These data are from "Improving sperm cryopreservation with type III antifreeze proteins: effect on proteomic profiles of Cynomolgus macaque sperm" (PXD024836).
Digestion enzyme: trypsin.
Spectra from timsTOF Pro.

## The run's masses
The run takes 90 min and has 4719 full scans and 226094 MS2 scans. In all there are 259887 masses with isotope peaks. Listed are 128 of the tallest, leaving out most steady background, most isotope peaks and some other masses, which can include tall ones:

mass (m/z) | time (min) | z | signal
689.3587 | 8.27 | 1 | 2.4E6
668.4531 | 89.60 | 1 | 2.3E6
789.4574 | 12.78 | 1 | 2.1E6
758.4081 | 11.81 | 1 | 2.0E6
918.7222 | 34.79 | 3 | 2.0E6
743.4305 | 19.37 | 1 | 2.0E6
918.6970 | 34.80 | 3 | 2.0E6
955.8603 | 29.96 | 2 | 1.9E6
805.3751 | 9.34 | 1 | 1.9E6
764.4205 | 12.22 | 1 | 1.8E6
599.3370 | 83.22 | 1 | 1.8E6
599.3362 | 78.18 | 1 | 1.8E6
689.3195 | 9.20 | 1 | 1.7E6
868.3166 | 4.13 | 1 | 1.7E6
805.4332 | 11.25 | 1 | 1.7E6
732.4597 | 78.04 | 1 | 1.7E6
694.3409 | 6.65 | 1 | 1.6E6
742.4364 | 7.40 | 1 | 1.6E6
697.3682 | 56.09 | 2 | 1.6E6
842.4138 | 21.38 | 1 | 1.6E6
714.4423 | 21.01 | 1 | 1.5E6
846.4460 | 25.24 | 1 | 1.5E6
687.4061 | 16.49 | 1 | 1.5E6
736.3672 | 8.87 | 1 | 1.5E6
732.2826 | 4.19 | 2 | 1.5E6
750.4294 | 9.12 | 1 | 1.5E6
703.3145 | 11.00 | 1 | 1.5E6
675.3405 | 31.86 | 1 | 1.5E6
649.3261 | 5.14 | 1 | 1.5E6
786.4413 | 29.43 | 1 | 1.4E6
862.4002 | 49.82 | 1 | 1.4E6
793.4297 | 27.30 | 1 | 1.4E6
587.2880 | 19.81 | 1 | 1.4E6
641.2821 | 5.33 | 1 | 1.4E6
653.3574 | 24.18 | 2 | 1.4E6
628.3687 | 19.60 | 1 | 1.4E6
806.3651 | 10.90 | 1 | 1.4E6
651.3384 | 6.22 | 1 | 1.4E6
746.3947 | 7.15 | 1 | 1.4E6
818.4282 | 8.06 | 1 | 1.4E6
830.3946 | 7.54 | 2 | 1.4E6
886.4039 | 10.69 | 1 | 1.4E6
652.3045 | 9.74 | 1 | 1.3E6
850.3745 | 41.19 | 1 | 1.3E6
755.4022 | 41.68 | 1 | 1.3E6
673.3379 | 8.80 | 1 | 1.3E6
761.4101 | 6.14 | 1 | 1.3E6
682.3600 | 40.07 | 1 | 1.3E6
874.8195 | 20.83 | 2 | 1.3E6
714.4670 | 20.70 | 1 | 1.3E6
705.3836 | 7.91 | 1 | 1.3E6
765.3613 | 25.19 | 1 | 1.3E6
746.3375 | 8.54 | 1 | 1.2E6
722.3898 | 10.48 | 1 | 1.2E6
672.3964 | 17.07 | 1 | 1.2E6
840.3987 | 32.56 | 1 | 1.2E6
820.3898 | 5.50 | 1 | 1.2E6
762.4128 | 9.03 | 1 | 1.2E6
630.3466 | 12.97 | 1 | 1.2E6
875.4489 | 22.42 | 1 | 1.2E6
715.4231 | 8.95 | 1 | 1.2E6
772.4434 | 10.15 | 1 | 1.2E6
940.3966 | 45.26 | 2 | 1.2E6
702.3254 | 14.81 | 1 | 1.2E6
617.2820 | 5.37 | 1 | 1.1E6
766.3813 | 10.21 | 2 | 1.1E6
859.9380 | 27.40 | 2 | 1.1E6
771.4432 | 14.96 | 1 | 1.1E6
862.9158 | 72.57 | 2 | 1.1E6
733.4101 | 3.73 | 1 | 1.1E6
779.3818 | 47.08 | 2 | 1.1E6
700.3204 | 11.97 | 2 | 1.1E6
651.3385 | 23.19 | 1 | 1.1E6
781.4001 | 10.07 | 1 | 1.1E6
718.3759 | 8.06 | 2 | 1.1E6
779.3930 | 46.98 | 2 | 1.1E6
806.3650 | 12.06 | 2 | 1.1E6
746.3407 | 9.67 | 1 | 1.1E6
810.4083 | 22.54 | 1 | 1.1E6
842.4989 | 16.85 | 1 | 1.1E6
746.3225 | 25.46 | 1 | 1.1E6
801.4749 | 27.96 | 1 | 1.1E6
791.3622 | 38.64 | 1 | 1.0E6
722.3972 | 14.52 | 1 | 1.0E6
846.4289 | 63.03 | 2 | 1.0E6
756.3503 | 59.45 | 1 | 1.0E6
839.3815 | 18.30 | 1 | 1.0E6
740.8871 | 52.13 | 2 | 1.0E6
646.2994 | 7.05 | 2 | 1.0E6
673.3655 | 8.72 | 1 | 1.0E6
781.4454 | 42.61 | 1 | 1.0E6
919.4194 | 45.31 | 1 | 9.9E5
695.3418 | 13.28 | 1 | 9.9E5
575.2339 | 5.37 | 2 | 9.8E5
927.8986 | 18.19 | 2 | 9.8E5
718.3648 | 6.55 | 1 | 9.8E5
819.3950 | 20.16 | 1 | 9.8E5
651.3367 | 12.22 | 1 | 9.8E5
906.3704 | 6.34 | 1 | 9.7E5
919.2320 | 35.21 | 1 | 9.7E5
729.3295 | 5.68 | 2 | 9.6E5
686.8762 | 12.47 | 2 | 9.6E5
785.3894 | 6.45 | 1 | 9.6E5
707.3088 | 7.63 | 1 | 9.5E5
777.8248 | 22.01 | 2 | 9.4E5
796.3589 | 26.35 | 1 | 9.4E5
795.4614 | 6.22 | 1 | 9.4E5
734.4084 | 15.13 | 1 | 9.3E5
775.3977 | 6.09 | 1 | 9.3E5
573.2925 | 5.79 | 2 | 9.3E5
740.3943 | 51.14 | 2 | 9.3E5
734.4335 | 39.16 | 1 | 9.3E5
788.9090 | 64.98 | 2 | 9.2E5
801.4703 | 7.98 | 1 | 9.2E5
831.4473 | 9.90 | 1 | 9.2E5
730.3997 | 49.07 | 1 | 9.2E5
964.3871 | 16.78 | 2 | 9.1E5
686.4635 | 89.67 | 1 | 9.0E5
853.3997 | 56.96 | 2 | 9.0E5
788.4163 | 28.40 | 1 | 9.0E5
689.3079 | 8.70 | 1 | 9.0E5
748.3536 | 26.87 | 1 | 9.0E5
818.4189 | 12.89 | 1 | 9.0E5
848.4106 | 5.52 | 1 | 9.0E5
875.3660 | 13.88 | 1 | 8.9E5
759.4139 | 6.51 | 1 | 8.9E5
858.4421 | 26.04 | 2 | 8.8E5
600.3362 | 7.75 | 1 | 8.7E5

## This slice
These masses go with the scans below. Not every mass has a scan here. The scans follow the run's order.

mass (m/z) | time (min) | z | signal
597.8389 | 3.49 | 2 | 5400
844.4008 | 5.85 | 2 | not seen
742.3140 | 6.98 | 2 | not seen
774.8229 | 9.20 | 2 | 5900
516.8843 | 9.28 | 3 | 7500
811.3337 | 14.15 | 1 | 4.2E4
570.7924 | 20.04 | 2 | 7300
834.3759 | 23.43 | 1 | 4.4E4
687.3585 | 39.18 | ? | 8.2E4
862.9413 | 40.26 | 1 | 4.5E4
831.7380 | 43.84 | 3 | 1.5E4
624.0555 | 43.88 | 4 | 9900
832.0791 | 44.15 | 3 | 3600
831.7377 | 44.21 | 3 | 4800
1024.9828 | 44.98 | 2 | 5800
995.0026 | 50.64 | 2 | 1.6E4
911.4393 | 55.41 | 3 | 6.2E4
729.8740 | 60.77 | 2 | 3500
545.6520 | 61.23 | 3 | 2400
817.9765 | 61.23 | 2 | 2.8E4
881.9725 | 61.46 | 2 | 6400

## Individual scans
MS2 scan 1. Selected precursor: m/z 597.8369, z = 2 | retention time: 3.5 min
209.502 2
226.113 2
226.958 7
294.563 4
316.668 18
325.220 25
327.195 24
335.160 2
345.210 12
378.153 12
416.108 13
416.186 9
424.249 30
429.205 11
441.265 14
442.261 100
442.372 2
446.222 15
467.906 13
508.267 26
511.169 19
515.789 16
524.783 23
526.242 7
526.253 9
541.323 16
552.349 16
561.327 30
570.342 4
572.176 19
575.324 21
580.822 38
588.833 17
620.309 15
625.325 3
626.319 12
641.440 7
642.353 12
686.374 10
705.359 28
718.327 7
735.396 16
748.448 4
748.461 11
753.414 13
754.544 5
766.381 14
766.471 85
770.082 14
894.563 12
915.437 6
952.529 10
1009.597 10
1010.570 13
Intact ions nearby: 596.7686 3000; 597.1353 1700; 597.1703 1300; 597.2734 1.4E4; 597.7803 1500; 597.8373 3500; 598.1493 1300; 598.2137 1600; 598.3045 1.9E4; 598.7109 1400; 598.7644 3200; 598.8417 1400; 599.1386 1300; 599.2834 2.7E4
Putative peptide: GQDKPVKPPTK
P(correct): 99%
Interpreted peaks: 345.210 y3, 442.261 y4, 570.342 y5, 766.471 y7, 894.563 y8, 1009.597 y9, 429.205 b4, 526.253 b5, 625.325 b6, 753.414 b7, 524.783 b10^2+, 327.195 y3-H2O, 424.249 y4-H2O, 552.349 y5-H2O, 748.461 y7-H2O, 735.396 b7-H2O, 515.789 b10-H2O^2+, 588.833 precursor-H2O^2+, 325.220 KPV internal

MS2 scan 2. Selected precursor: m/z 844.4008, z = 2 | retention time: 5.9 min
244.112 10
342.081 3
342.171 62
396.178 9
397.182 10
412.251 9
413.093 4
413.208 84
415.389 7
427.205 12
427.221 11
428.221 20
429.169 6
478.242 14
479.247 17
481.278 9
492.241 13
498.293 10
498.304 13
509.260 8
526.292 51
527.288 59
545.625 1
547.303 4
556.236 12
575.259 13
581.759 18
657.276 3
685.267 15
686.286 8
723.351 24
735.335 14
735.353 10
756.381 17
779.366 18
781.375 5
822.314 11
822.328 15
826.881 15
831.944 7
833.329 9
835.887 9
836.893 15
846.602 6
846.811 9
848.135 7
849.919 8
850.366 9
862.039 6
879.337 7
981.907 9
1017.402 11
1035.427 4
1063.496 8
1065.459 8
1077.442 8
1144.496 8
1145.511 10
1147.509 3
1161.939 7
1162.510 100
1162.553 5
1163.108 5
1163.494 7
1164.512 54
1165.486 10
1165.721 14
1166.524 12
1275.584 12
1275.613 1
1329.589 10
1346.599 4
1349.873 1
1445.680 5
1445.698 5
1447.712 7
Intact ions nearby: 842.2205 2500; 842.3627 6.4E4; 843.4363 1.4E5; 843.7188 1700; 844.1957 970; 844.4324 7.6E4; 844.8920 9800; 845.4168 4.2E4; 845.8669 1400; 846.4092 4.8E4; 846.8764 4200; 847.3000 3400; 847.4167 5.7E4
Putative peptide: NQVAIPSQDQEHGHK
P(correct): 99%
Interpreted peaks: 478.242 y4, 735.353 y6, 850.366 y7, 1065.459 y9, 1162.510 y10, 581.759 y10^2+, 1275.584 y11, 1445.698 y13, 723.351 y13^2+, 342.171 b3, 413.208 b4, 526.292 b5, 1144.496 y10-H2O, 1063.496 b10-H2O, 1329.589 b12-H2O, 835.887 precursor-NH3^2+, 412.251 QVAI internal, 685.267 PSQDQE internal

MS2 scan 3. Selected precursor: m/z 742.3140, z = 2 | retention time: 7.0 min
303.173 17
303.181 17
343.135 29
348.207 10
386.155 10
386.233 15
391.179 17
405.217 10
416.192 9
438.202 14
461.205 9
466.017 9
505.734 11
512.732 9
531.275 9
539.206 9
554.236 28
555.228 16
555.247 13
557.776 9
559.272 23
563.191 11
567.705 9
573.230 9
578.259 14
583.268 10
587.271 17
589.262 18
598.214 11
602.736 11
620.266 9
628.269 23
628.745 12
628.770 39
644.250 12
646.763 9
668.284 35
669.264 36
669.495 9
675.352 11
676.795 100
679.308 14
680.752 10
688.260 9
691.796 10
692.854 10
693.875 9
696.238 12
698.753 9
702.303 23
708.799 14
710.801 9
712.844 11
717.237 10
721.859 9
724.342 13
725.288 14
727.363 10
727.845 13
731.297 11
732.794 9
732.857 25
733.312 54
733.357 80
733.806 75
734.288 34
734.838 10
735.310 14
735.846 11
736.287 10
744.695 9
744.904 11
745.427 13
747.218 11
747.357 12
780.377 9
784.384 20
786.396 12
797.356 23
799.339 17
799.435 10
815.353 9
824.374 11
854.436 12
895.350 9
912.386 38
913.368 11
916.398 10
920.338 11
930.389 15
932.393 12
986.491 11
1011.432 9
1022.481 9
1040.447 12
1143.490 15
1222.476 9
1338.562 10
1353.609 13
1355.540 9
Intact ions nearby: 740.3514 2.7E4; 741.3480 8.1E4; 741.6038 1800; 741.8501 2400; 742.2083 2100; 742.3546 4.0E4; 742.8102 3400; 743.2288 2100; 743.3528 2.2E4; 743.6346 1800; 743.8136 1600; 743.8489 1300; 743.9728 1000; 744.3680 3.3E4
Putative peptide: MPNTQDKDYEDK
P(correct): 99%
Interpreted peaks: 391.179 y3, 554.236 y4, 669.264 y5, 797.356 y6, 912.386 y7, 1040.447 y8, 628.269 y10^2+, 676.795 y11^2+, 930.389 b8, 895.350 y7-NH3, 668.284 y11-NH3^2+, 913.368 b8-NH3, 733.312 precursor-H2O^2+, 733.806 precursor-NH3^2+

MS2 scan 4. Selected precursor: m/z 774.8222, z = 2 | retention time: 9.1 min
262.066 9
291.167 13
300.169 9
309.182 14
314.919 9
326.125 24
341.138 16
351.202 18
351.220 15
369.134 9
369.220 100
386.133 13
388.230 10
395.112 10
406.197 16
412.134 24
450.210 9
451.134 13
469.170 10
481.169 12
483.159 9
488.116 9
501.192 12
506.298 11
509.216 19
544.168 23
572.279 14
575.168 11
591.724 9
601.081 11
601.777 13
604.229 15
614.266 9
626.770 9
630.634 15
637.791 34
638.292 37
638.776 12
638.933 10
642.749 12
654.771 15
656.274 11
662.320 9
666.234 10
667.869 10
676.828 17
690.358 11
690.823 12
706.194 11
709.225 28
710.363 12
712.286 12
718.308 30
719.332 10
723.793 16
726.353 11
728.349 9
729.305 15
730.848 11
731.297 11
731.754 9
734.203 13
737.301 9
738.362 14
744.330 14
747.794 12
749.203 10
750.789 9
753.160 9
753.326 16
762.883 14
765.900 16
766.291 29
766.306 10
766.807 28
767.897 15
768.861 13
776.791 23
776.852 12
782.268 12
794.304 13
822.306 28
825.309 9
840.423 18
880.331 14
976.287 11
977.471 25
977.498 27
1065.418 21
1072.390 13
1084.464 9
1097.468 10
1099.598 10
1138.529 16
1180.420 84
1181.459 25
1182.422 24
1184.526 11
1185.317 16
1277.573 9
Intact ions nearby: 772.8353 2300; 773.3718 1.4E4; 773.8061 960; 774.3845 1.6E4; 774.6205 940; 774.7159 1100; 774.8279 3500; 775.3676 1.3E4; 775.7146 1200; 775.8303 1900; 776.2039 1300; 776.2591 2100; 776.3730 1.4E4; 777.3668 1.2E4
Putative peptide: NC(cam)HC(cam)HIGWDPPR
P(correct): 99%
Interpreted peaks: 369.220 y3, 840.423 y7, 977.498 y8, 637.791 y10^2+, 412.134 b3, 709.225 b5, 822.306 b6, 1065.418 b8, 1180.420 b9, 395.112 b3-NH3, 766.306 precursor-NH3^2+, 638.292 y10^2+ M+1

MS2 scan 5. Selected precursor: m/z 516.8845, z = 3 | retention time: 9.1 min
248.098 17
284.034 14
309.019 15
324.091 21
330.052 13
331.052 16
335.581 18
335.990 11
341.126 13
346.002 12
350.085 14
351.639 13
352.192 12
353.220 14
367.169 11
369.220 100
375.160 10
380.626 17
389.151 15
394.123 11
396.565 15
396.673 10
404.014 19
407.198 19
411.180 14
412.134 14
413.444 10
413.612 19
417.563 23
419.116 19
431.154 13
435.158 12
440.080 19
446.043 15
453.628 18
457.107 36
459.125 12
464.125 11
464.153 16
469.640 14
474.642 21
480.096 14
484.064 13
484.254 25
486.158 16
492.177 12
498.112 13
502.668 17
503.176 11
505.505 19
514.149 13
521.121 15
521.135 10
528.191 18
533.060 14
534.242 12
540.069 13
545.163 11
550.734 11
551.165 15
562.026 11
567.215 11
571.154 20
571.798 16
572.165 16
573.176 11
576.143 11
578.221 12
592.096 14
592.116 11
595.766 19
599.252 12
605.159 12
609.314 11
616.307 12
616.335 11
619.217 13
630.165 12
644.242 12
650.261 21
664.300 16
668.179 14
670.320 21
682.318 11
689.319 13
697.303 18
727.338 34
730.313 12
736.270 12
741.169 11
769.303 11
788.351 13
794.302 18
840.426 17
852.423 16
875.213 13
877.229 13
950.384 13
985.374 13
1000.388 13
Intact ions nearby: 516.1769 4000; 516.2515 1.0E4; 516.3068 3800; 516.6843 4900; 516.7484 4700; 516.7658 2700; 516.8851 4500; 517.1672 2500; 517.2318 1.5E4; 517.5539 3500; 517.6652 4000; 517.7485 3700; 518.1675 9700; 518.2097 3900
Same neutral mass as scan 4, at another charge and at about the same time. Recurring here: scan 4's b3, y3 and y7.
Putative peptide: NC(cam)HC(cam)HIGWDPPR
P(correct): 90%
Interpreted peaks: 369.220 y3, 670.320 y5, 727.338 y6, 840.426 y7, 412.134 b3, 572.165 b4, 352.192 y3-NH3, 394.123 b3-H2O, 431.154 b7-H2O^2+

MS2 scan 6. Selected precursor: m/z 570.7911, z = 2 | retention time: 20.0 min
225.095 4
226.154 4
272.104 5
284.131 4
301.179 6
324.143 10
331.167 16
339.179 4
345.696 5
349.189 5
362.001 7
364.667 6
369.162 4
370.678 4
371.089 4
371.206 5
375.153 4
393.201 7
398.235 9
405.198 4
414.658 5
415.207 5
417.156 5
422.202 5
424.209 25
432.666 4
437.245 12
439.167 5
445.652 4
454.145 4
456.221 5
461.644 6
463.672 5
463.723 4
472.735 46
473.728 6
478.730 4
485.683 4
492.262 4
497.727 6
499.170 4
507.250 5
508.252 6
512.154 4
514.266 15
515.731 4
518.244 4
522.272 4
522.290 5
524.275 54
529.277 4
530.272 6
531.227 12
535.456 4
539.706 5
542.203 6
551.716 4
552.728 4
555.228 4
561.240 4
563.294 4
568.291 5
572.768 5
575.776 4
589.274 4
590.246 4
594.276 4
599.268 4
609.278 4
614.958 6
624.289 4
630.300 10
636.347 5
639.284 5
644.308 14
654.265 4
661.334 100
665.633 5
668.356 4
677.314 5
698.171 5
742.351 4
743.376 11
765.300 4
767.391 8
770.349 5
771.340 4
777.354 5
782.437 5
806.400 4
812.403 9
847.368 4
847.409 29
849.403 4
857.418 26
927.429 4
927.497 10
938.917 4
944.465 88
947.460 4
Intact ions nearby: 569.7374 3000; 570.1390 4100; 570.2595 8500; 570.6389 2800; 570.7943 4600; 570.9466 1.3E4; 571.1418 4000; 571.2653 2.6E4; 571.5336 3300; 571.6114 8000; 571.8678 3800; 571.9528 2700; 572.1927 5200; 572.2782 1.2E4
Putative peptide: PVPWHSVYR
P(correct): 99%
Interpreted peaks: 437.245 y3, 524.275 y4, 661.334 y5, 331.167 y5^2+, 847.409 y6, 424.209 y6^2+, 944.465 y7, 472.735 y7^2+, 522.272 y8^2+, 507.250 y4-NH3, 644.308 y5-NH3, 415.207 y6-H2O^2+, 927.429 y7-NH3, 393.201 b7-H2O^2+, 225.095 HS internal, 324.143 WH internal, 770.349 PWHSVY internal

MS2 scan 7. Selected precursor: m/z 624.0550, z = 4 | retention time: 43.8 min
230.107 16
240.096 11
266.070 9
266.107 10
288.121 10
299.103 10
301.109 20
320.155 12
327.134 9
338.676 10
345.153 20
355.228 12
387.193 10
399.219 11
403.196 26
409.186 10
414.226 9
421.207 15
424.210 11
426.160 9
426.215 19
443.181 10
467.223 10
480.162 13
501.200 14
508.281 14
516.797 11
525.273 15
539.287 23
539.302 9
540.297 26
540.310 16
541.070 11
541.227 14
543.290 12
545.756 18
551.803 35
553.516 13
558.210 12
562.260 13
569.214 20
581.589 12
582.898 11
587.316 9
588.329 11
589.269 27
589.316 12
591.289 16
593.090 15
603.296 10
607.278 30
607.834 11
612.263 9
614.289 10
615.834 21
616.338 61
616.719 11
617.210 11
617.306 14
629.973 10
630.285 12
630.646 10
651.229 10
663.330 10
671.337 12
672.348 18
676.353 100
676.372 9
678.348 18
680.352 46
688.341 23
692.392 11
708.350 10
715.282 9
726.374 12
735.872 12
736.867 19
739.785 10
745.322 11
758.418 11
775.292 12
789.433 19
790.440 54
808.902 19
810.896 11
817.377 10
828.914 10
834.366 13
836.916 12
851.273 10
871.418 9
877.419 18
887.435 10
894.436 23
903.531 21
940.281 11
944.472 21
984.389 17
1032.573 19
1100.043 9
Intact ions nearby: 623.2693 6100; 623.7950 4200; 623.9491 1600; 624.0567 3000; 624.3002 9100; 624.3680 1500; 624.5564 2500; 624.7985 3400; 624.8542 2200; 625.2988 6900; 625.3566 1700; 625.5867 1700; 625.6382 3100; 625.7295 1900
Putative peptide: YVGTWVN(deam)GQQEGAAELIHLNHR
P(correct): 80%
Runners-up: YVGTWVNGQ(deam)QEGAAELIHLNHR (confidence 10%); YVGTWVNGQQ(deam)EGAAELIHLNHR (confidence 5%)
Same sequence; the site is what is uncertain.
Interpreted peaks for the first candidate: 426.215 y3, 539.302 y4, 676.372 y5, 338.676 y5^2+, 789.433 y6, 551.803 y9^2+, 587.316 y10^2+, 615.834 y11^2+, 680.352 y12^2+, 539.287 y14^3+, 836.916 y15^2+, 894.436 y16^2+, 320.155 b3, 421.207 b4, 607.278 b5, 409.186 y3-NH3, 543.290 y9-NH3^2+, 671.337 y12-H2O^2+, 735.872 y13-NH3^2+, 403.196 b4-H2O, 589.269 b5-H2O, 688.341 b6-H2O, 301.109 N(deam)GQ internal, 345.153 GTW internal, 443.181 GQQE internal

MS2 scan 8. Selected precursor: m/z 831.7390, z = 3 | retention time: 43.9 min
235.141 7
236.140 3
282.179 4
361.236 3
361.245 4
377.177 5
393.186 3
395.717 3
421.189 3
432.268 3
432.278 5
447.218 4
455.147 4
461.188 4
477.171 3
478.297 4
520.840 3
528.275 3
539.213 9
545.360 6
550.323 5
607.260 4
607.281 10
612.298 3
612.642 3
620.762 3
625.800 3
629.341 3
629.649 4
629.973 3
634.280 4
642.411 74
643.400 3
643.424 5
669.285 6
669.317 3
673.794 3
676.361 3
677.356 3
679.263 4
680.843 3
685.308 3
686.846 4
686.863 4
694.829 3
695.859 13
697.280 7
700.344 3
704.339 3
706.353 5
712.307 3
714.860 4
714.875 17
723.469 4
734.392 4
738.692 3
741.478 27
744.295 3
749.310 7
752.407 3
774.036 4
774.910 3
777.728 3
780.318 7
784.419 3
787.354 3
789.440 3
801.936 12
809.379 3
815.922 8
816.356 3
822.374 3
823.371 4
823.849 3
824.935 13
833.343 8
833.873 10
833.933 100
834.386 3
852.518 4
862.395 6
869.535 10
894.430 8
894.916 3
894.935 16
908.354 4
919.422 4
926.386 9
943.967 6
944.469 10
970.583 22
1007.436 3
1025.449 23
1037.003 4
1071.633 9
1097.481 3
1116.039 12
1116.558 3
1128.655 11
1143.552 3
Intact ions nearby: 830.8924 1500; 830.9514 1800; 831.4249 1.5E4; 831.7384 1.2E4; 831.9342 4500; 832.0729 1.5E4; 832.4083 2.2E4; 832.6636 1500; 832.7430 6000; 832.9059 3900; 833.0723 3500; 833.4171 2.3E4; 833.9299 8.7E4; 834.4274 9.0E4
Putative peptide: YVGTWVN(deam)GQQEGAAELIHLNHR
P(correct): 45%
Runners-up: YVGTWVNGQ(deam)QEGAAELIHLNHR (confidence 5%)
Same sequence; the site is what is uncertain.
Interpreted peaks for the first candidate: 676.361 y5, 789.440 y6, 894.430 y16^2+, 943.967 y17^2+, 1037.003 y18^2+, 1116.039 y20^2+, 607.281 b5, 706.353 b6, 235.141 a2, 894.935 y16^2+ M+1, 944.469 y17^2+ M+1

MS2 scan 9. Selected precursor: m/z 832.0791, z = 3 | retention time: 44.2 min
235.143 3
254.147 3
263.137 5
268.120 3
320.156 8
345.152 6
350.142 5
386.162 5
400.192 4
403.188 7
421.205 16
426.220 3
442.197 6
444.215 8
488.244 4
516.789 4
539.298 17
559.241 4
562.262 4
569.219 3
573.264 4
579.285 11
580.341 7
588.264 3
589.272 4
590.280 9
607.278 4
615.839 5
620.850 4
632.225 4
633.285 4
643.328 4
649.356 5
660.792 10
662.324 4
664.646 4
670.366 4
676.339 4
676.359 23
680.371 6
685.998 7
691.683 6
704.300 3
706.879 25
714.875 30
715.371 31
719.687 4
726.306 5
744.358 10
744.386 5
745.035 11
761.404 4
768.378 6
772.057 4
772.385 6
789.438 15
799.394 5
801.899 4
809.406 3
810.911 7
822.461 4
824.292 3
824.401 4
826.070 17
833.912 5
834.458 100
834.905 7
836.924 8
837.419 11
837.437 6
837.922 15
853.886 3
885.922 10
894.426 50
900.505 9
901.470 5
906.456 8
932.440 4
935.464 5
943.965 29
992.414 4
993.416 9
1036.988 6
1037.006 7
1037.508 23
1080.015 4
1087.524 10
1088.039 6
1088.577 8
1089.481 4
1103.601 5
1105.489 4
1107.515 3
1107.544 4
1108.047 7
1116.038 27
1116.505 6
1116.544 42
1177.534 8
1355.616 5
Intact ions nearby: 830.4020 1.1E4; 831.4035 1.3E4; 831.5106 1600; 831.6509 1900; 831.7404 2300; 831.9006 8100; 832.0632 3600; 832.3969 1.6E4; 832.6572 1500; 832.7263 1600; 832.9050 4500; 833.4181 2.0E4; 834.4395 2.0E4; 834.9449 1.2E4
Putative peptide: YVGTWVN(deam)GQQEGAAELIHLNHR picked at isotope +1
P(correct): 85%
Runners-up: YVGTWVNGQ(deam)QEGAAELIHLNHR picked at isotope +1 (confidence 5%)
Interpreted peaks for the first candidate: 426.220 y3, 539.298 y4, 676.359 y5, 789.438 y6, 615.839 y11^2+, 744.386 y13^2+, 836.924 y15^2+, 894.426 y16^2+, 943.965 y17^2+, 1037.006 y18^2+, 1087.524 y19^2+, 1116.038 y20^2+, 744.358 y20^3+, 263.137 b2, 320.156 b3, 421.205 b4, 607.278 b5, 799.394 y14-H2O^2+, 885.922 y16-NH3^2+, 935.464 y17-NH3^2+, 1107.544 y20-NH3^2+, 403.188 b4-H2O, 589.272 b5-H2O, 1116.505 b10-H2O, 235.143 a2, 579.285 a5, 826.070 precursor-NH3^3+, 345.152 GTW internal, 386.162 QQE internal, 590.280 b5-H2O M+1, 837.419 y15^2+ M+1, 837.922 y15^2+ M+2, 1037.508 y18^2+ M+1, 1108.047 y20-NH3^2+ M+1, 1116.544 y20^2+ M+1

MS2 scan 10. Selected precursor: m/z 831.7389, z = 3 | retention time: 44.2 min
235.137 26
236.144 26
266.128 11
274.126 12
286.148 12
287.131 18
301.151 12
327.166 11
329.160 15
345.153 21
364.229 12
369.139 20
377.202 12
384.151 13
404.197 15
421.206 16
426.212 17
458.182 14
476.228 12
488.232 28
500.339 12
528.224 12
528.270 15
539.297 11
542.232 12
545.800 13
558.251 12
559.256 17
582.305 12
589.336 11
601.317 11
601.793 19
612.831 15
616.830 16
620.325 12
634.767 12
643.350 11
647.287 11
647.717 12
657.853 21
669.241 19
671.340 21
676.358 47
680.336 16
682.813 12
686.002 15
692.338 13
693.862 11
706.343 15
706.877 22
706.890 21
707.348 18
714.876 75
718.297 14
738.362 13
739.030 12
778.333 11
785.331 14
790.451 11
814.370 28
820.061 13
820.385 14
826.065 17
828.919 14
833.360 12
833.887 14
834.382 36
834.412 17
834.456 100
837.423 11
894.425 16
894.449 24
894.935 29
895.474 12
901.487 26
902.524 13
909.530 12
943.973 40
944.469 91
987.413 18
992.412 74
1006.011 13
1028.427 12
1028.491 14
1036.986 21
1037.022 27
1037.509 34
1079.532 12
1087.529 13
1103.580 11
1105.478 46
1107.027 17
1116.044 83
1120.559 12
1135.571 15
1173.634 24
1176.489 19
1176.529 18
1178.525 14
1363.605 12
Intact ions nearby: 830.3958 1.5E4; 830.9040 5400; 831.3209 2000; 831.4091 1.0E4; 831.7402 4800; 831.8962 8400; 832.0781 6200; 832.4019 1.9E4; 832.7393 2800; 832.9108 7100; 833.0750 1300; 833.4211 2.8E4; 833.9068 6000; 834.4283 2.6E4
Putative peptide: YVGTWVNGQ(deam)QEGAAELIHLNHR
P(correct): 35%
Runners-up: YVGTWVNGQQ(deam)EGAAELIHLNHR (confidence 30%); YVGTWVN(deam)GQQEGAAELIHLNHR (confidence 20%)
Same sequence; the site is what is uncertain.
Interpreted peaks for the first candidate: 426.212 y3, 539.297 y4, 676.358 y5, 902.524 y7, 1173.634 y10, 837.423 y15^2+, 894.449 y16^2+, 943.973 y17^2+, 1037.022 y18^2+, 1087.529 y19^2+, 1116.044 y20^2+, 421.206 b4, 706.343 b6, 820.385 b7, 671.340 y12-H2O^2+, 828.919 y15-NH3^2+, 1028.491 y18-NH3^2+, 1107.027 y20-H2O^2+, 826.065 precursor-NH3^3+

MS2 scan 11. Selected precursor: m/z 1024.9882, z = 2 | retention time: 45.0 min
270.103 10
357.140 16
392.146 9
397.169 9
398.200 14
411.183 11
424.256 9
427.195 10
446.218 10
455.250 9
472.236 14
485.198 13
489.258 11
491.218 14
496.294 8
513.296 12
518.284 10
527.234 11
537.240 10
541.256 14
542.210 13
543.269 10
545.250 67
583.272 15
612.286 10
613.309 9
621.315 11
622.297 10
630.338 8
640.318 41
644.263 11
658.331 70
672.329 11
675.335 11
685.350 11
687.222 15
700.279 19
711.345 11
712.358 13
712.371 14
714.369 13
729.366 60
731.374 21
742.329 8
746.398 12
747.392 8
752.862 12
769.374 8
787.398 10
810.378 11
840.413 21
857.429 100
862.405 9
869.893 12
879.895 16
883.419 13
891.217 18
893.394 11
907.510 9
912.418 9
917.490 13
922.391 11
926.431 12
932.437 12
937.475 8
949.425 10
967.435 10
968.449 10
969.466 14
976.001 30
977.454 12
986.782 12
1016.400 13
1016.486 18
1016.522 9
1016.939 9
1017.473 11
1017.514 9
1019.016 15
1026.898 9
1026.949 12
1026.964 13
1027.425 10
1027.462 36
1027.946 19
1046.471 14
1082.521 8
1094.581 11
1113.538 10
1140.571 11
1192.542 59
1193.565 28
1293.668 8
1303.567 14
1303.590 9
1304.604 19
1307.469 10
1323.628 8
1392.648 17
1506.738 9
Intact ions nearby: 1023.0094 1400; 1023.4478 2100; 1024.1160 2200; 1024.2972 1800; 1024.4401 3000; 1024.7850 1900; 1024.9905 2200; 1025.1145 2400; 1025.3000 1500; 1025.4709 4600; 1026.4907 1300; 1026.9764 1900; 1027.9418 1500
Putative peptide: none found

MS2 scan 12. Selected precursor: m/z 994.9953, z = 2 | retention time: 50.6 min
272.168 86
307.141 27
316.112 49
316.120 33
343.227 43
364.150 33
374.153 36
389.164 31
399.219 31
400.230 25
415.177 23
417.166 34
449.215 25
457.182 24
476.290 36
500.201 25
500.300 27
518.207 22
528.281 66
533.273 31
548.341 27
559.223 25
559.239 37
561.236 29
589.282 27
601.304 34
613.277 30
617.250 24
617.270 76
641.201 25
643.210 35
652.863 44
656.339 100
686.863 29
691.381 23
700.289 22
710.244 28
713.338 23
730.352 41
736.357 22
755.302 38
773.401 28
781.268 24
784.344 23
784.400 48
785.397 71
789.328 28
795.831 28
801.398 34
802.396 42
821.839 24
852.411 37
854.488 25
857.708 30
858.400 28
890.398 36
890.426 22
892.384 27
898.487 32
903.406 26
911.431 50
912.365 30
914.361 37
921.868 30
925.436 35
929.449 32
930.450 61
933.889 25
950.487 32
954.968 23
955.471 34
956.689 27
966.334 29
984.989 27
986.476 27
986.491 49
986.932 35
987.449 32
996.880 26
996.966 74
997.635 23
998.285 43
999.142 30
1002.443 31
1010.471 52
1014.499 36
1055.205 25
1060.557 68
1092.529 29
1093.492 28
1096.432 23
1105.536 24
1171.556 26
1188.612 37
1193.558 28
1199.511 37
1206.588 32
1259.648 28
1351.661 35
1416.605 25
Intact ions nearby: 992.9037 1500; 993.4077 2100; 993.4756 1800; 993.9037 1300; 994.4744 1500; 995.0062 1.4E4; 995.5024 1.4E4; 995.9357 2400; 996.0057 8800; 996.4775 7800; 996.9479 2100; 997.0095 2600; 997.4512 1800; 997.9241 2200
Putative peptide: TTGEEVLAQYLQQQQPR
P(correct): 99%
Interpreted peaks: 272.168 y2, 400.230 y3, 528.281 y4, 656.339 y5, 784.400 y6, 1060.557 y8, 1188.612 y9, 1259.648 y10, 686.863 y11^2+, 389.164 b4, 518.207 b5, 617.270 b6, 730.352 b7, 801.398 b8, 929.449 b9, 1092.529 b10, 1171.556 y9-NH3, 500.201 b5-H2O, 911.431 b9-H2O, 589.282 a6, 773.401 a8, 986.491 precursor-NH3^2+, 316.112 GEE internal, 415.177 GEEV internal

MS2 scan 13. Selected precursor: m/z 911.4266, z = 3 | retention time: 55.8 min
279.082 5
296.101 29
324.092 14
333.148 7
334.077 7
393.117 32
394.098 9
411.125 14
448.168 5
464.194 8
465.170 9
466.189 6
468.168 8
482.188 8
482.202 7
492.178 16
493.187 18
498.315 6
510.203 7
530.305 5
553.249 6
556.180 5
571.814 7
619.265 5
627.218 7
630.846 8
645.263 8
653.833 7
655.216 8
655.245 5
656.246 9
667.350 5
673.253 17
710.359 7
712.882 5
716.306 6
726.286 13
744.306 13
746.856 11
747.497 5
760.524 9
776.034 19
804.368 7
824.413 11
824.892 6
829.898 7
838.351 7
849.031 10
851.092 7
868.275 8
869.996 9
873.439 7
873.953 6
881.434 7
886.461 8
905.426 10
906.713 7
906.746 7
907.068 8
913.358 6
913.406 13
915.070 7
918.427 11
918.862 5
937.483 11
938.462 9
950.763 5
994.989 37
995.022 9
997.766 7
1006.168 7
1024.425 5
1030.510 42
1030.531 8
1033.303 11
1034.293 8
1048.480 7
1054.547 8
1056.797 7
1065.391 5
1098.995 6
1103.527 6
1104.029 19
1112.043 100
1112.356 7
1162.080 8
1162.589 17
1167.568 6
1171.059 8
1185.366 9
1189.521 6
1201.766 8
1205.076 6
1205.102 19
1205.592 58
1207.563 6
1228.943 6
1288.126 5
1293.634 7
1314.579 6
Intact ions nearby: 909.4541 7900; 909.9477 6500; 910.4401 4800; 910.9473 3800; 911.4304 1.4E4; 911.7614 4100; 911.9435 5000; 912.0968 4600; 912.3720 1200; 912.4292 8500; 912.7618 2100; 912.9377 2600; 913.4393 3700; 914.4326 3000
Putative peptide: C(cam)YSVYADQVNIDYLMNRPQNLR
P(correct): 90%
Interpreted peaks: 530.305 y4, 710.359 y11^2+, 937.483 y15^2+, 994.989 y16^2+, 1030.531 y17^2+, 1112.043 y18^2+, 1205.102 y20^2+, 411.125 b3, 510.203 b4, 673.253 b5, 744.306 b6, 1103.527 y18-NH3^2+, 393.117 b3-H2O, 655.245 b5-H2O, 726.286 b6-H2O, 296.101 a2, 482.202 a4, 645.263 a5, 716.306 a6, 905.426 precursor-H2O^3+

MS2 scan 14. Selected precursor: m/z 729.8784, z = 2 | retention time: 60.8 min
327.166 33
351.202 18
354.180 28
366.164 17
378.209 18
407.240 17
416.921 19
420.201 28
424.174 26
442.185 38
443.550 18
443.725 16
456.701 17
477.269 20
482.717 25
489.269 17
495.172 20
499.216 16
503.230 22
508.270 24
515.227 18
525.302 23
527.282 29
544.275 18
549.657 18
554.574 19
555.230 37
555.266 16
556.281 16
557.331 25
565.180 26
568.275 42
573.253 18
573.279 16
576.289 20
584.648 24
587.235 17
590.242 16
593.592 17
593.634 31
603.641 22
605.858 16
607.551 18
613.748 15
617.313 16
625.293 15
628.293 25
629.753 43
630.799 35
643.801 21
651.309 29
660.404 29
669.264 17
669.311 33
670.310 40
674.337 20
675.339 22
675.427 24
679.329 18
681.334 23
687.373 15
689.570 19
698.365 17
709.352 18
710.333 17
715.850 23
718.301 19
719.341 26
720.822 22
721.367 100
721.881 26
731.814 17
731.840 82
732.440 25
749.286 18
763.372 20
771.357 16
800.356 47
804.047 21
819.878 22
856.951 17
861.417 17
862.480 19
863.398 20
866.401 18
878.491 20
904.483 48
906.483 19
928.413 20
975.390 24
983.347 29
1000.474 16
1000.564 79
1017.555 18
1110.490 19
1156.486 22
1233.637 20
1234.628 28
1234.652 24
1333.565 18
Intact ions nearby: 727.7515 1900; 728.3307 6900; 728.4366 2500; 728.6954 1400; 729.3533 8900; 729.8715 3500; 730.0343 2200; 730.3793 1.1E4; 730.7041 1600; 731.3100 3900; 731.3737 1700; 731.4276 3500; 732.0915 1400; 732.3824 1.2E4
Putative peptide: PQTDLNMVTQLAK
P(correct): 99%
Interpreted peaks: 904.483 y8, 1017.555 y9, 1233.637 y11, 617.313 y11^2+, 327.166 b3, 442.185 b4, 555.266 b5, 669.311 b6, 800.356 b7, 1000.474 b9, 1000.564 y9-NH3, 424.174 b4-H2O, 651.309 b6-H2O, 721.367 precursor-NH3^2+

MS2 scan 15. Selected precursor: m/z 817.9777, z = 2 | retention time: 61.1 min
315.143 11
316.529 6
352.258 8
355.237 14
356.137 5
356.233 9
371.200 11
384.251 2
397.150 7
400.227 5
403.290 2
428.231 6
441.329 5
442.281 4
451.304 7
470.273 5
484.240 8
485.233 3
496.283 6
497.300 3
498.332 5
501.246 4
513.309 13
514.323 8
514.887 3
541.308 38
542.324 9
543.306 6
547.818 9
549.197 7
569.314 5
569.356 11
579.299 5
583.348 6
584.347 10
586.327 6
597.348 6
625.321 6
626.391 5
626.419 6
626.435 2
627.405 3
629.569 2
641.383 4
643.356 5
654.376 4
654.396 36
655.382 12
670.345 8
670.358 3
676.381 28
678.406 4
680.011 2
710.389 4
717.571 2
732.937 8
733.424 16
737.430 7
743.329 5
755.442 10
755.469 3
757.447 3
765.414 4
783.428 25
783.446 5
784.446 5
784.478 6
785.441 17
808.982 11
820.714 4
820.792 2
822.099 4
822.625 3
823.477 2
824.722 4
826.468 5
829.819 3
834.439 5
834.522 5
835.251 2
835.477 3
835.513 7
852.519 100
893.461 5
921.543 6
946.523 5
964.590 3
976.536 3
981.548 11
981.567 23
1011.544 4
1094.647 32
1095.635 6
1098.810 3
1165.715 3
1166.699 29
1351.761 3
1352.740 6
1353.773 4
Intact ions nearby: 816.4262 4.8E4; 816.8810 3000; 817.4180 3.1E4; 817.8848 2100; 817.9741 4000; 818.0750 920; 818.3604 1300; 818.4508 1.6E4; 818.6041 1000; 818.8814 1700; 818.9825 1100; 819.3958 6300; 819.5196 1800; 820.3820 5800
Putative peptide: GLLWALEPEKPLLR
P(correct): 99%
Interpreted peaks: 498.332 y4, 626.435 y5, 755.469 y6, 852.519 y7, 981.567 y8, 1094.647 y9, 547.818 y9^2+, 1165.715 y10, 583.348 y10^2+, 1351.761 y11, 676.381 y11^2+, 732.937 y12^2+, 470.273 b4, 541.308 b5, 654.396 b6, 783.446 b7, 569.314 b10^2+, 384.251 y3-NH3, 834.522 y7-H2O, 835.513 y7-NH3, 765.414 b7-H2O, 442.281 a4, 755.442 a7, 808.982 precursor-H2O^2+, 484.240 EPEK internal

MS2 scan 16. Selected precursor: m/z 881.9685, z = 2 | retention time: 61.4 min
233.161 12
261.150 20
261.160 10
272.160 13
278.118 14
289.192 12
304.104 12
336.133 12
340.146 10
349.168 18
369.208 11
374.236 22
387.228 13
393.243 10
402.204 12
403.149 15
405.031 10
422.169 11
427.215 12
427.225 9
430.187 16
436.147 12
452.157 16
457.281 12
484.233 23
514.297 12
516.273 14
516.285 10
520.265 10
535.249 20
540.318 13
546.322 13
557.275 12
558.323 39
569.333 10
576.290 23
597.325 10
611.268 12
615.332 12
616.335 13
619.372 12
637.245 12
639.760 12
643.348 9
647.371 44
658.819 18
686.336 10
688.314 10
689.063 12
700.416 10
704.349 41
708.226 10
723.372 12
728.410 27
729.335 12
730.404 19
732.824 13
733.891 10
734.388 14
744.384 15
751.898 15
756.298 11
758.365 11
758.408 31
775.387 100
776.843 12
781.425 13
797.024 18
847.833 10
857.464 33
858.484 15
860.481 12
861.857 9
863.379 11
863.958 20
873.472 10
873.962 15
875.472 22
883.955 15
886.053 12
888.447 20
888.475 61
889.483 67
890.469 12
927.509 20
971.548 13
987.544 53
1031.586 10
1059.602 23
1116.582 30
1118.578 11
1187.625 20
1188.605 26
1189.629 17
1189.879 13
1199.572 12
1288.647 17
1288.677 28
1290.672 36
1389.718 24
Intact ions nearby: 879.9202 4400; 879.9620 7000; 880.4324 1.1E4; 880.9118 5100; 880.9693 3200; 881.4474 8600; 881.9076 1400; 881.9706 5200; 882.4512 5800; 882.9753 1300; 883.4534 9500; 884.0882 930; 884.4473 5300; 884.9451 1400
Putative peptide: IFLTTAEVIAQQVSDK
P(correct): 99%
Interpreted peaks: 349.168 y3, 576.290 y5, 704.349 y6, 775.387 y7, 888.475 y8, 987.544 y9, 1116.582 y10, 1187.625 y11, 1288.677 y12, 1389.718 y13, 751.898 y14^2+, 261.160 b2, 374.236 b3, 647.371 b6, 875.472 b8, 1059.602 b10, 686.336 y6-H2O, 758.365 y7-NH3, 457.281 b4-H2O, 558.323 b5-H2O, 758.408 b7-H2O, 857.464 b8-H2O, 233.161 a2, 873.472 precursor-NH3^2+, 427.225 AQQV internal, 430.187 QVSD internal, 889.483 y8 M+1

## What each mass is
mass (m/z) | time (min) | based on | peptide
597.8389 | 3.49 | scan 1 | GQDKPVKPPTK
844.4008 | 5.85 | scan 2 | NQVAIPSQDQEHGHK
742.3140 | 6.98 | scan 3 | MPNTQDKDYEDK
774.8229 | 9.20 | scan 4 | NC(cam)HC(cam)HIGWDPPR
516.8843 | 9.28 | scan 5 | NC(cam)HC(cam)HIGWDPPR
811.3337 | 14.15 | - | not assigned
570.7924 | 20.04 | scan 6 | PVPWHSVYR
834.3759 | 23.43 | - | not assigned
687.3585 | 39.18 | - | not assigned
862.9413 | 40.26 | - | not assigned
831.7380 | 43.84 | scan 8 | YVGTWVN(deam)GQQEGAAELIHLNHR (only a guess)
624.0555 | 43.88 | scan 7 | YVGTWVN(deam)GQQEGAAELIHLNHR (site uncertain)
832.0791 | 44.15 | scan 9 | YVGTWVN(deam)GQQEGAAELIHLNHR picked at isotope +1
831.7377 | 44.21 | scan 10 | YVGTWVNGQ(deam)QEGAAELIHLNHR (site uncertain)
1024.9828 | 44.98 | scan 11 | not assigned
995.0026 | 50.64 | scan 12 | TTGEEVLAQYLQQQQPR
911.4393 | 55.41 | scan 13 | C(cam)YSVYADQVNIDYLMNRPQNLR
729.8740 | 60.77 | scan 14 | PQTDLNMVTQLAK
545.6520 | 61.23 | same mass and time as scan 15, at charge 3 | GLLWALEPEKPLLR
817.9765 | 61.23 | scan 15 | GLLWALEPEKPLLR
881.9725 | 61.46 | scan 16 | IFLTTAEVIAQQVSDK